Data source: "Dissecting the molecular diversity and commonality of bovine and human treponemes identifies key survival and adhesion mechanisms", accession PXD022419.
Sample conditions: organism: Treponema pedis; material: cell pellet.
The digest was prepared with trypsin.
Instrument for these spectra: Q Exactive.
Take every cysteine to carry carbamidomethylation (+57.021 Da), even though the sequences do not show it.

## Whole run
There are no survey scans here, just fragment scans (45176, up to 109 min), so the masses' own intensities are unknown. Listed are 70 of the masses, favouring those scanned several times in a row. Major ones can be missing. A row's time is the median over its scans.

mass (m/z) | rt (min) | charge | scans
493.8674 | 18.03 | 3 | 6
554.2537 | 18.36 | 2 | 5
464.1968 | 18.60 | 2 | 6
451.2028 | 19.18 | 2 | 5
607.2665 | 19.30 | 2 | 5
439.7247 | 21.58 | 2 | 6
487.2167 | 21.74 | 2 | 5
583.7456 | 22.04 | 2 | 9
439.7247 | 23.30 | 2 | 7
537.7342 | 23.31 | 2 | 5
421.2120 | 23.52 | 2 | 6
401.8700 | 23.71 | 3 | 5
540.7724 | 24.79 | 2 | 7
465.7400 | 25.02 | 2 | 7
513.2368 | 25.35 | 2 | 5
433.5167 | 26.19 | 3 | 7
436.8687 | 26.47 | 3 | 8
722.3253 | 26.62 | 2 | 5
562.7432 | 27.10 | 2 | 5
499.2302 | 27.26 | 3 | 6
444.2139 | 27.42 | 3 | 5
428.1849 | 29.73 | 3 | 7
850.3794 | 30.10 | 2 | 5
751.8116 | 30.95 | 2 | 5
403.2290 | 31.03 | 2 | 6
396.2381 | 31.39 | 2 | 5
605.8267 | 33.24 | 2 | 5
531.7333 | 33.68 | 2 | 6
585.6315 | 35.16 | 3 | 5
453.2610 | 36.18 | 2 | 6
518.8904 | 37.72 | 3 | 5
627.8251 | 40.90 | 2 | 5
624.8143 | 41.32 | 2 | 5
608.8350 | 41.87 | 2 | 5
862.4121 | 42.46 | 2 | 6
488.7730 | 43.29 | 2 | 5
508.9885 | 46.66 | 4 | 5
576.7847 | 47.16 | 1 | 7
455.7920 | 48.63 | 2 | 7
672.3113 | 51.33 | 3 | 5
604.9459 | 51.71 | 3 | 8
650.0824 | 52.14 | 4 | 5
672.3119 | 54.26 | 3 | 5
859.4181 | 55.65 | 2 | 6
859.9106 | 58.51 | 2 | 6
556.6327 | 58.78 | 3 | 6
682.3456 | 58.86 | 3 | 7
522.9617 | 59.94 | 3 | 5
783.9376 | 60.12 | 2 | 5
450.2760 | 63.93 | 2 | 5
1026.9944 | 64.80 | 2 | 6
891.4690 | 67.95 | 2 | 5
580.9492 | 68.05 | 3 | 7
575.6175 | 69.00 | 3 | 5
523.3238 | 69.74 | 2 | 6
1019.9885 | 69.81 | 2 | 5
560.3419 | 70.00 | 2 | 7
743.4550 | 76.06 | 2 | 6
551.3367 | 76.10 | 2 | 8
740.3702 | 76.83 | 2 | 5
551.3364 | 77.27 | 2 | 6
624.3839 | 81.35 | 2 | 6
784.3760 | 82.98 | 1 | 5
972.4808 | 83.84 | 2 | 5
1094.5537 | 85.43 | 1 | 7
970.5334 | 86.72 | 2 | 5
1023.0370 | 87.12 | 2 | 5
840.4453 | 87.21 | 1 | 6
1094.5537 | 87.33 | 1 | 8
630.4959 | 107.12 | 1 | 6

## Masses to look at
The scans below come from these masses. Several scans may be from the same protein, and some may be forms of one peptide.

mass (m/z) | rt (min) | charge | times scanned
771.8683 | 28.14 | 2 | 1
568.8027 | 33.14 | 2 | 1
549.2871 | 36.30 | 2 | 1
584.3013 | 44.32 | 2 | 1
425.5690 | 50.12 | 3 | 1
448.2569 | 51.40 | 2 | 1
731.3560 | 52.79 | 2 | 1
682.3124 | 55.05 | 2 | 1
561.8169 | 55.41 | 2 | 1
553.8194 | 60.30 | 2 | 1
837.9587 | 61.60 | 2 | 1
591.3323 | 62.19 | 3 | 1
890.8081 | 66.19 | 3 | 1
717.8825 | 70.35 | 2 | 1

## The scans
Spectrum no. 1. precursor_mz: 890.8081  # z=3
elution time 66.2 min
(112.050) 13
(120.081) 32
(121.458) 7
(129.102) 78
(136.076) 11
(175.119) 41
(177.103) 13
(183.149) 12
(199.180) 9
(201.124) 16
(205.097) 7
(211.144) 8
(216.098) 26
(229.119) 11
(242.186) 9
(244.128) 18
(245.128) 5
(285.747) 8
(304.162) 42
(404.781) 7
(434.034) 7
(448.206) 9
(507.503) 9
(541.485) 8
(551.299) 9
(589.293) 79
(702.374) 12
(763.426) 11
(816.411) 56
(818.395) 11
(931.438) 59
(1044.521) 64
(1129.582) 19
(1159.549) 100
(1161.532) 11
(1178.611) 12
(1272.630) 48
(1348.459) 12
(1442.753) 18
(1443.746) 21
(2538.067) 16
Labelled peaks: 175.12 -> y1 +R | 304.16 -> y2 +E | 589.29 -> y5 +GVE | 702.37 -> y6 +I | 816.41 -> y7 +N | 931.44 -> y8 +D | 1044.52 -> y9 +L | 1159.55 -> y10 +D | 1272.63 -> y11 +I | 1442.75 -> y13 +GI | 242.19 -> b2 +IK | 1129.58 -> b10 | 183.15 -> PL-CO internal | 201.12 -> SI internal | 211.14 -> PL internal | 1443.75 -> y13 isotope
Match: IKPLESTCSIVGIIDLDNIGVEER [confident]
Protein: Sigma factor regulatory protein (TPE_0742, S5ZYR4, Treponema pedis)

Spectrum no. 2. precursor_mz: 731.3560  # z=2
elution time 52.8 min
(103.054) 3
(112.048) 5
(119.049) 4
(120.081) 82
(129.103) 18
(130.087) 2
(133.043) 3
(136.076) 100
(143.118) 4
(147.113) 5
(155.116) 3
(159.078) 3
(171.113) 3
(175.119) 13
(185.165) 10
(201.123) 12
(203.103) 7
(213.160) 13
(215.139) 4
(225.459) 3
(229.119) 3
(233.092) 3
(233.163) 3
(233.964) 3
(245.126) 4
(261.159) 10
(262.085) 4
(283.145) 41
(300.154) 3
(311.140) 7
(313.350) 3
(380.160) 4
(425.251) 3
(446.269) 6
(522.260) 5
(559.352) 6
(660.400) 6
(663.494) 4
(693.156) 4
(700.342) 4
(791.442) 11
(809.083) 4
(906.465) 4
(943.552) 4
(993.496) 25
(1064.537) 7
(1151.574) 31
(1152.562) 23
Labelled peaks: 175.12 -> y1 +R | 446.27 -> y4 +ALS | 559.35 -> y5 +L | 660.40 -> y6 +T | 791.44 -> y7 +M | 906.47 -> y8 +D | 993.50 -> y9 +S | 1064.54 -> y10 +A | 1151.57 -> y11 +S | 311.14 -> b2 +FY | 245.13 -> y2-NH3 | 380.16 -> b3-H2O | 283.15 -> a2 | 201.12 -> LS internal | 215.14 -> TL internal | 120.08 -> immonium F | 136.08 -> immonium Y
Match: FYSASDMTLALSR [confident]
Protein: Sigma factor regulatory protein (TPE_0742, S5ZYR4, Treponema pedis)

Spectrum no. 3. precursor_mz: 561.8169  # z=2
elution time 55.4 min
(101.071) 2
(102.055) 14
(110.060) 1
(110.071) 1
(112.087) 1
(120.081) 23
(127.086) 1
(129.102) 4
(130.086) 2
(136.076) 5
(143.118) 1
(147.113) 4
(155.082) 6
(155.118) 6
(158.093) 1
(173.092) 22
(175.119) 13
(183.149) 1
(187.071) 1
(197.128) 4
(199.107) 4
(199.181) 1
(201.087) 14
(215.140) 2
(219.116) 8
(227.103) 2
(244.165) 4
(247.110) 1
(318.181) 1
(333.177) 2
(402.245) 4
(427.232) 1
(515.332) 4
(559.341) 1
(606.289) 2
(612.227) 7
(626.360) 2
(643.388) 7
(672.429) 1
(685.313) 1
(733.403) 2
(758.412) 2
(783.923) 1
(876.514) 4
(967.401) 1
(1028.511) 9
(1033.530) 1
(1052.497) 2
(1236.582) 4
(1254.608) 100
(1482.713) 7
Labelled peaks: 147.11 -> y1 +K | 333.18 -> y3 +GE | 559.34 -> y5 +LL | 672.43 -> y6 +L | 876.51 -> y8 +GF | 247.11 -> b2 +M(ox)V | 129.10 -> y1-H2O | 130.09 -> y1-NH3 | 219.12 -> a2 | 102.06 -> immonium E | 120.08 -> immonium F
Match: M(ox)VGFLLLGEK [fairly confident]
Protein: diguanylate cyclase (TPE_2288, S5ZQ38, Treponema pedis)

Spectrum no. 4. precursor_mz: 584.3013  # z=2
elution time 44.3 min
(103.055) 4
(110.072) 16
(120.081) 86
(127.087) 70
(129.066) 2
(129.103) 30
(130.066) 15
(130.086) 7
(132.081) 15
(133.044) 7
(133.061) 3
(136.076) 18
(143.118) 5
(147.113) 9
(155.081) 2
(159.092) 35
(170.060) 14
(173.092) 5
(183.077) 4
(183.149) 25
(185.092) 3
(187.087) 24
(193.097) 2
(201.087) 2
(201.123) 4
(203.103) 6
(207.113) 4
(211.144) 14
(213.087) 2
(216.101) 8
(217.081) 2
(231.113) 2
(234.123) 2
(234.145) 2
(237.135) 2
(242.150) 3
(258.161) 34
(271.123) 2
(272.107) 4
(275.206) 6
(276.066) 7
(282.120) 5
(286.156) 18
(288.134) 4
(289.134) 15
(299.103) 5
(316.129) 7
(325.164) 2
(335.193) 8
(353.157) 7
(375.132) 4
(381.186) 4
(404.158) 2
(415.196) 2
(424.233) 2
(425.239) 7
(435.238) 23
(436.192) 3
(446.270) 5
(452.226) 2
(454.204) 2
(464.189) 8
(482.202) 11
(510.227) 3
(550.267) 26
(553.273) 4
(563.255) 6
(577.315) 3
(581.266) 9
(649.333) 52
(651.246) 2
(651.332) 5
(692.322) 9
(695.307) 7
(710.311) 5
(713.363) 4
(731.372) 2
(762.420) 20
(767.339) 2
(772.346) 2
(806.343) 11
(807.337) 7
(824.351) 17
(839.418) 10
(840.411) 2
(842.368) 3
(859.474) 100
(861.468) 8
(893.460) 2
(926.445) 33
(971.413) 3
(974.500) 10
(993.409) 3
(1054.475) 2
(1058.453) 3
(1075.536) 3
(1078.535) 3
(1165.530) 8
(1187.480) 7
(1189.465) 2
Labelled peaks: 147.11 -> y1 +K | 234.15 -> y2 +S | 335.19 -> y3 +T | 577.32 -> y5 +EI | 839.42 -> y7 +FD | 926.45 -> y8 +S | 129.07 -> b2 +AG | 242.15 -> b3 +L | 129.10 -> y1-H2O | 130.09 -> y1-NH3 | 1078.54 -> y10-H2O | 120.08 -> immonium F
Match: AGLSFDEITSK [confident]
Protein: diguanylate cyclase (TPE_2288, S5ZQ38, Treponema pedis)
Likely co-fragmented peptide: VWEASGHVENFTDPLVDCKK (4+, m/z 583.53): 275.21 -> y2 | 286.16 -> b2 | 415.20 -> b3 | 435.24 -> y3 | 550.27 -> y4 | 649.33 -> y5 | 762.42 -> y6 | 859.47 -> y7 | 974.50 -> y8

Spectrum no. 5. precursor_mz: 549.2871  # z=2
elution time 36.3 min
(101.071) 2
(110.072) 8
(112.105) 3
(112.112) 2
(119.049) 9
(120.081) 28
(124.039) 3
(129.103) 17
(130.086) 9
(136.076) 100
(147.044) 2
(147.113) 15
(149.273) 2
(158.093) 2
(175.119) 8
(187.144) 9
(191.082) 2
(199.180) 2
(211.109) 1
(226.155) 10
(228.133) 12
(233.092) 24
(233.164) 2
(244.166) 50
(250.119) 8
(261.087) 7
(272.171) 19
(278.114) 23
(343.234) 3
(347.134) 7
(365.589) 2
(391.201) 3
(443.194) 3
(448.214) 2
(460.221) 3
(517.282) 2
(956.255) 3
Labelled peaks: 147.11 -> y1 +K | 244.17 -> y2 +P | 343.23 -> y3 +V | 278.11 -> b2 +YN | 391.20 -> b3 +L | 129.10 -> y1-H2O | 130.09 -> y1-NH3 | 226.16 -> y2-H2O | 261.09 -> b2-NH3 | 250.12 -> a2 | 228.13 -> NL internal | 136.08 -> immonium Y
Match: YNLNYSVPK [leaning]
Protein: OmpA protein (TPE_0033, S6A2C4, Treponema pedis), if the peptide is right

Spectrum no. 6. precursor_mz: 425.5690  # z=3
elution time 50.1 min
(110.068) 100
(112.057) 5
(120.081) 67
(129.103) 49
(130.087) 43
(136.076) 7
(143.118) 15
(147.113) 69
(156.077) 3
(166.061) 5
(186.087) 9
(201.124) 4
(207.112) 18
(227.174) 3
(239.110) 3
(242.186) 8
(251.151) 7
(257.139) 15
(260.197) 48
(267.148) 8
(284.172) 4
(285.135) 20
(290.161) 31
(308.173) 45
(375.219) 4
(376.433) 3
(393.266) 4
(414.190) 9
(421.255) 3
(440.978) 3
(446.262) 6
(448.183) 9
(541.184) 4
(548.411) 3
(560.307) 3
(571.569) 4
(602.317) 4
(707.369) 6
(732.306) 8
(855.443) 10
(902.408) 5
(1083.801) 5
Labelled peaks: 147.11 -> y1 +K | 260.20 -> y2 +I | 375.22 -> y3 +D | 446.26 -> y4 +A | 560.31 -> y5 +N | 707.37 -> y6 +F | 421.26 -> b4 | 129.10 -> y1-H2O | 130.09 -> y1-NH3 | 242.19 -> y2-H2O | 143.12 -> a2 | 308.17 -> GIH internal | 448.18 -> FNAD internal | 120.08 -> immonium F
Match: IGIHFFNADIK [fairly confident] / IGHIFFNADIK [doubtful]
These differ by one swap of neighbours.
Protein: Sigma factor regulatory protein (TPE_0742, S5ZYR4, Treponema pedis)

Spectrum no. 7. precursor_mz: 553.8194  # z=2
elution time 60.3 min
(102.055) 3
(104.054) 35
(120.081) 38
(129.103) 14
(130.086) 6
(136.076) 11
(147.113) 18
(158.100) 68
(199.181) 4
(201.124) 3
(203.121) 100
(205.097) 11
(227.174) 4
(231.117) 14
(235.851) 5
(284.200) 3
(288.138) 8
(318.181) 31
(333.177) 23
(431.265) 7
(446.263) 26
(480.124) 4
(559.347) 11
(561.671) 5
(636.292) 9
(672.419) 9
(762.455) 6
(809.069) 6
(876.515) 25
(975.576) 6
Relative to scan 3, this peptide measures about 16.00 Da lighter. Recurring here: scan 3's y1, y3, y5 and y8. Moved by the same mass: scan 3's b2 to 231.12.
Labelled peaks: 147.11 -> y1 +K | 333.18 -> y3 +GE | 446.26 -> y4 +L | 559.35 -> y5 +L | 876.52 -> y8 +GFL | 231.12 -> b2 +MV | 288.14 -> b3 +G | 129.10 -> y1-H2O | 130.09 -> y1-NH3 | 203.12 -> a2 | 199.18 -> LL-CO internal | 205.10 -> GF internal | 227.17 -> LL internal | 284.20 -> LLG internal | 318.18 -> GFL internal | 431.27 -> GFLL internal | 102.06 -> immonium E | 104.05 -> immonium M | 120.08 -> immonium F
Match: MVGFLLLGEK [confident]
Protein: diguanylate cyclase (TPE_2288, S5ZQ38, Treponema pedis)

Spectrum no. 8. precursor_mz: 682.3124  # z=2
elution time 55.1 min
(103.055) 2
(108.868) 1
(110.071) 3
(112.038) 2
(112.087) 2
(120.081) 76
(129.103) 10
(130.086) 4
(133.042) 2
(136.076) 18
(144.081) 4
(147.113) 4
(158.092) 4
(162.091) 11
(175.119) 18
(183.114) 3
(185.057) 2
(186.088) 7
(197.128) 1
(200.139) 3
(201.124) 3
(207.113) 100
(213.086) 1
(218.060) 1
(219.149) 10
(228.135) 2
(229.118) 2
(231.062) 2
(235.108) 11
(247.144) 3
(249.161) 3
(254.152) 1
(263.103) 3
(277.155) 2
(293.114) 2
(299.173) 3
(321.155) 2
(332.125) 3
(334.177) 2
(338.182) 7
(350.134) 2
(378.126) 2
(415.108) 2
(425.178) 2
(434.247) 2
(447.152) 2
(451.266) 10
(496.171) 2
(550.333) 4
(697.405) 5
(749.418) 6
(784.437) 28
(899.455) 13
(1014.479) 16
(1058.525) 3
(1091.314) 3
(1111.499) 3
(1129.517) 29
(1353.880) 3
Labelled peaks: 175.12 -> y1 +R | 338.18 -> y2 +Y | 451.27 -> y3 +L | 550.33 -> y4 +V | 697.41 -> y5 +F | 784.44 -> y6 +S | 899.46 -> y7 +D | 1014.48 -> y8 +D | 1129.52 -> y9 +D | 235.11 -> b2 +SF | 350.13 -> b3 +D | 158.09 -> y1-NH3 | 321.16 -> y2-NH3 | 1111.50 -> y9-H2O | 332.13 -> b3-H2O | 447.15 -> b4-H2O | 207.11 -> a2 | 219.15 -> FV-CO internal | 231.06 -> DD internal | 247.14 -> FV internal | 249.16 -> LY-CO internal | 263.10 -> FD internal | 277.16 -> LY internal | 334.18 -> SFV internal | 378.13 -> FDD internal | 112.09 -> immonium R-NH3 | 120.08 -> immonium F | 136.08 -> immonium Y
Match: SFDDDSFVLYR [confident]
Protein: diguanylate cyclase (TPE_2288, S5ZQ38, Treponema pedis)

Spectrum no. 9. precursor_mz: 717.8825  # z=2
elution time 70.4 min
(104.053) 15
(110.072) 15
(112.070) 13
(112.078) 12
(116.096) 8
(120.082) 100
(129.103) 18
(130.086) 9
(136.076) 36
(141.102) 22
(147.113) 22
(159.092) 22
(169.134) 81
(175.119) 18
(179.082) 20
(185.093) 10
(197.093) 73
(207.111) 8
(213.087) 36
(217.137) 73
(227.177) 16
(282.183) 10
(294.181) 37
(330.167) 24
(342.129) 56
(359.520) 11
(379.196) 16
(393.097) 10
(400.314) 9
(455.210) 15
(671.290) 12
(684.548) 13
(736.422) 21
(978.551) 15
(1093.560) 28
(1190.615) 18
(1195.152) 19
Labelled peaks: 147.11 -> y1 +K | 294.18 -> y2 +F | 736.42 -> y6 | 978.55 -> y8 +EI | 1093.56 -> y9 +D | 1190.62 -> y10 +P | 129.10 -> y1-H2O | 130.09 -> y1-NH3 | 217.14 -> a2 | 330.17 -> ITD internal | 342.13 -> PDE internal | 455.21 -> PDEI internal | 671.29 -> PDEITD internal | 104.05 -> immonium M | 120.08 -> immonium F
Match: IMPDEITDLIFK [fairly confident]
Protein: diguanylate cyclase (TPE_2288, S5ZQ38, Treponema pedis)

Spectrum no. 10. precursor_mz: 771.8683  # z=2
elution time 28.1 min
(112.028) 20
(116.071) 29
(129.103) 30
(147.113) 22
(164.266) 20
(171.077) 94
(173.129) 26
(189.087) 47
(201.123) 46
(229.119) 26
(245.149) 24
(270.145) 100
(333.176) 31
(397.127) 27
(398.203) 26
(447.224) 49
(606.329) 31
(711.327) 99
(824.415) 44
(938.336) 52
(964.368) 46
Labelled peaks: 147.11 -> y1 +K | 333.18 -> y3 +GE | 447.22 -> y4 +N | 711.33 -> y6 +TY | 824.42 -> y7 +I | 189.09 -> b2 +ST | 129.10 -> y1-H2O | 171.08 -> b2-H2O | 270.15 -> b3-H2O | 173.13 -> TV-CO internal | 201.12 -> TV internal | 229.12 -> VE internal
Match: STVENTSITYNGEK [fairly confident]
Protein: diguanylate cyclase (TPE_2288, S5ZQ38, Treponema pedis)

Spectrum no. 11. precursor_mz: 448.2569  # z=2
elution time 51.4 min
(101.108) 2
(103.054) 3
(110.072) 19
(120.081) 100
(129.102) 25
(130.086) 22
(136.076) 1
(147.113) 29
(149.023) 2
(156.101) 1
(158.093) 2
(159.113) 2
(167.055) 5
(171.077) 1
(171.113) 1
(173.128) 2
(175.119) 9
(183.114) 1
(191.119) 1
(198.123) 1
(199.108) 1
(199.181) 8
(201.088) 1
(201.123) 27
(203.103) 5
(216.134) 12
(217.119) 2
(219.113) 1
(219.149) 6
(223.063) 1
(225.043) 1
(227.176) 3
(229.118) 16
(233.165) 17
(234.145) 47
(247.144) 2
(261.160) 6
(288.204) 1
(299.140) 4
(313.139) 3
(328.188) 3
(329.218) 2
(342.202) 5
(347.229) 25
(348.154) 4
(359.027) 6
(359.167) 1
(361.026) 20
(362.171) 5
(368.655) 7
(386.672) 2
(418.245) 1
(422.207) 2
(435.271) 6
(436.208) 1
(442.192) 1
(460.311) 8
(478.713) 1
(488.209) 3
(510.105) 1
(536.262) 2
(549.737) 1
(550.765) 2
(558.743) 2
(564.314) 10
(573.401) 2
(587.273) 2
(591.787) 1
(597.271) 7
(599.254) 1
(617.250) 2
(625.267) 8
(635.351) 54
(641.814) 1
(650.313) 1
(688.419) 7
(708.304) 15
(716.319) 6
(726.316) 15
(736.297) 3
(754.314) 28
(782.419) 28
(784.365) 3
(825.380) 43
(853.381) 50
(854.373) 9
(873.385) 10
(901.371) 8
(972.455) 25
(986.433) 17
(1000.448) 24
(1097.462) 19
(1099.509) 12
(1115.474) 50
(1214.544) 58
Labelled peaks: 175.12 -> y1 +R | 288.20 -> y2 +L | 435.27 -> y3 +F | 564.31 -> y4 +E | 635.35 -> y5 +A | 782.42 -> y6 +F | 261.16 -> b2 +IF | 158.09 -> y1-NH3 | 418.25 -> y3-NH3 | 233.17 -> a2 | 348.15 -> FAE internal | 120.08 -> immonium F
Match: IFAEFLR [fairly confident]
Protein: Sigma factor regulatory protein (TPE_0742, S5ZYR4, Treponema pedis)

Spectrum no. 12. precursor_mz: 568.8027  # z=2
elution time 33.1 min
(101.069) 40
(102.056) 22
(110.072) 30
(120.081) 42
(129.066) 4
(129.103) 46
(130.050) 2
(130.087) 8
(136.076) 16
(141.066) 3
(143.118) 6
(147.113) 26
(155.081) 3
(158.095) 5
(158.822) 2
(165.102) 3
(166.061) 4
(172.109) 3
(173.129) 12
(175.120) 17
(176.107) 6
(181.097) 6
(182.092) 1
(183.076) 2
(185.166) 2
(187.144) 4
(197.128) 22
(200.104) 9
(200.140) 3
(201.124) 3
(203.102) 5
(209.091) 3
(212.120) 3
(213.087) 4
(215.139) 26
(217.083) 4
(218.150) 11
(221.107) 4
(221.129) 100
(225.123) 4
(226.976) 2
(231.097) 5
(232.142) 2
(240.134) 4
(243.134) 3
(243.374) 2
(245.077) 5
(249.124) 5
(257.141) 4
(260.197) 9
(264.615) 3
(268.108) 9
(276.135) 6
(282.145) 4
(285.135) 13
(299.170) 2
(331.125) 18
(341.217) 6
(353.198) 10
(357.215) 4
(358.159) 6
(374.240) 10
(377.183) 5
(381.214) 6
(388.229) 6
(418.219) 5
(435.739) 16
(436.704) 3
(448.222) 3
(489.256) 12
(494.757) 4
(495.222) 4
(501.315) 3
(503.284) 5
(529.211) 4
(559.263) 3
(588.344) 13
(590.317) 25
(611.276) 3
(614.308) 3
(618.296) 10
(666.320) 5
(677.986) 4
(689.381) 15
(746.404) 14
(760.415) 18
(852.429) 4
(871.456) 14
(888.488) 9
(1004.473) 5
Labelled peaks: 147.11 -> y1 +K | 260.20 -> y2 +L | 374.24 -> y3 +N | 503.28 -> y4 +E | 590.32 -> y5 +S | 689.38 -> y6 +V | 760.42 -> y7 +A | 888.49 -> y8 +Q | 249.12 -> b2 +TF | 377.18 -> b3 +Q | 448.22 -> b4 +A | 129.10 -> y1-H2O | 130.09 -> y1-NH3 | 357.22 -> y3-NH3 | 871.46 -> y8-NH3 | 435.74 -> y8-H2O++ | 221.13 -> a2 | 299.17 -> QAV internal | 331.13 -> SEN internal | 102.06 -> immonium E | 120.08 -> immonium F
Match: TFQAVSENLK [confident]
Protein: Sigma factor regulatory protein (TPE_0742, S5ZYR4, Treponema pedis)

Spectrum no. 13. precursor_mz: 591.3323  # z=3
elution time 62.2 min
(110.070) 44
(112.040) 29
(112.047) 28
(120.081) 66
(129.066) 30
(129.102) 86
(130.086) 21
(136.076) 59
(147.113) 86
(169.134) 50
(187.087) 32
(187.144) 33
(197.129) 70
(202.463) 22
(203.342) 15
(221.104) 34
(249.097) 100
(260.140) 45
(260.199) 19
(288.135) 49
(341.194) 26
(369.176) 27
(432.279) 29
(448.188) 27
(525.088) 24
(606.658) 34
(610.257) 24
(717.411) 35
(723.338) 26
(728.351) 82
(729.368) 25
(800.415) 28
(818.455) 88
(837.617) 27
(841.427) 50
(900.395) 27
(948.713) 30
Labelled peaks: 147.11 -> y1 +K | 260.20 -> y2 +I | 432.28 -> y4 +TA | 717.41 -> y7 +AVD | 818.46 -> y8 +T | 728.35 -> b7 | 841.43 -> b8 +L | 129.10 -> y1-H2O | 130.09 -> y1-NH3
Match: NKEDLAGLITAVDTAIK [fairly confident]
Protein: Sigma factor regulatory protein (TPE_0742, S5ZYR4, Treponema pedis)

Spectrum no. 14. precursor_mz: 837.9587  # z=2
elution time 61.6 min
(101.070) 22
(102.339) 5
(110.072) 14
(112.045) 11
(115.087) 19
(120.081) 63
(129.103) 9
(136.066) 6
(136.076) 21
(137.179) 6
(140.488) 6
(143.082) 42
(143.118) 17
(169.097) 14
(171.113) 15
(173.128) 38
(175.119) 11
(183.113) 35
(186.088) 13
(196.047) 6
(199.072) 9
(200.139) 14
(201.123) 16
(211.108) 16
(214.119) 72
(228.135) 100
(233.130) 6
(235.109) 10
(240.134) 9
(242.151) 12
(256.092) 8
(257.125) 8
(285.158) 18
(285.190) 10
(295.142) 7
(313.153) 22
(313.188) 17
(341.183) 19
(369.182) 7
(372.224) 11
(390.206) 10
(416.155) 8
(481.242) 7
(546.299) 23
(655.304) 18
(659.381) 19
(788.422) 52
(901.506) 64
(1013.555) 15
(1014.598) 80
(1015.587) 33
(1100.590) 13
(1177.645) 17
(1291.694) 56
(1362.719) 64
Labelled peaks: 175.12 -> y1 +R | 390.21 -> y3 +QS | 546.30 -> y5 +GV | 659.38 -> y6 +L | 788.42 -> y7 +E | 901.51 -> y8 +I | 1014.60 -> y9 +L | 1177.65 -> y10 +Y | 1291.69 -> y11 +N | 1362.72 -> y12 +A | 143.08 -> b2 +AA | 214.12 -> b3 +A | 313.19 -> b4 +V | 481.24 -> b6-NH3 | 115.09 -> a2 | 285.19 -> a4 | 143.12 -> AV-CO internal | 171.11 -> AV internal | 186.09 -> AN internal | 200.14 -> VQ-CO internal | 228.14 -> VQ internal | 242.15 -> AAV internal | 101.07 -> immonium Q | 136.08 -> immonium Y
Match: AAAVANYLIELGVQSR [fairly confident]
Protein: OmpA protein (TPE_0033, S6A2C4, Treponema pedis)

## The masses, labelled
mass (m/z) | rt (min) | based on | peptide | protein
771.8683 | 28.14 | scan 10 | STVENTSITYNGEK | diguanylate cyclase (S5ZQ38)
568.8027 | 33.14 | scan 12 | TFQAVSENLK | Sigma factor regulatory protein (S5ZYR4)
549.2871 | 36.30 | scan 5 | YNLNYSVPK (uncertain) | OmpA protein (S6A2C4), if the peptide is right
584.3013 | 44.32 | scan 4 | AGLSFDEITSK | diguanylate cyclase (S5ZQ38)
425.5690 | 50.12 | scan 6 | IGIHFFNADIK | Sigma factor regulatory protein (S5ZYR4)
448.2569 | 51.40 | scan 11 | IFAEFLR | Sigma factor regulatory protein (S5ZYR4)
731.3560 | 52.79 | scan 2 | FYSASDMTLALSR | Sigma factor regulatory protein (S5ZYR4)
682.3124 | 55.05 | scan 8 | SFDDDSFVLYR | diguanylate cyclase (S5ZQ38)
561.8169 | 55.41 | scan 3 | M(ox)VGFLLLGEK | diguanylate cyclase (S5ZQ38)
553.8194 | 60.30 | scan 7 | MVGFLLLGEK | diguanylate cyclase (S5ZQ38)
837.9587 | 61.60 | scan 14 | AAAVANYLIELGVQSR | OmpA protein (S6A2C4)
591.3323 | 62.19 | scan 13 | NKEDLAGLITAVDTAIK | Sigma factor regulatory protein (S5ZYR4)
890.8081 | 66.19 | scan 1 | IKPLESTCSIVGIIDLDNIGVEER | Sigma factor regulatory protein (S5ZYR4)
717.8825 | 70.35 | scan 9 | IMPDEITDLIFK | diguanylate cyclase (S5ZQ38)

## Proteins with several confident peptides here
- Scans 1, 2, 6, 11, 12 and 13: 6 peptides of Sigma factor regulatory protein (TPE_0742, S5ZYR4, Treponema pedis). These scans cover residues 38-50, 100-106, 160-180, 322-338 and 383-406 of its 483 residues.
- Scans 3, 4, 7, 8, 9 and 10: 5 peptides of diguanylate cyclase (TPE_2288, S5ZQ38, Treponema pedis). These scans cover residues 79-89, 119-141, 156-165 and 307-320 of its 369 residues.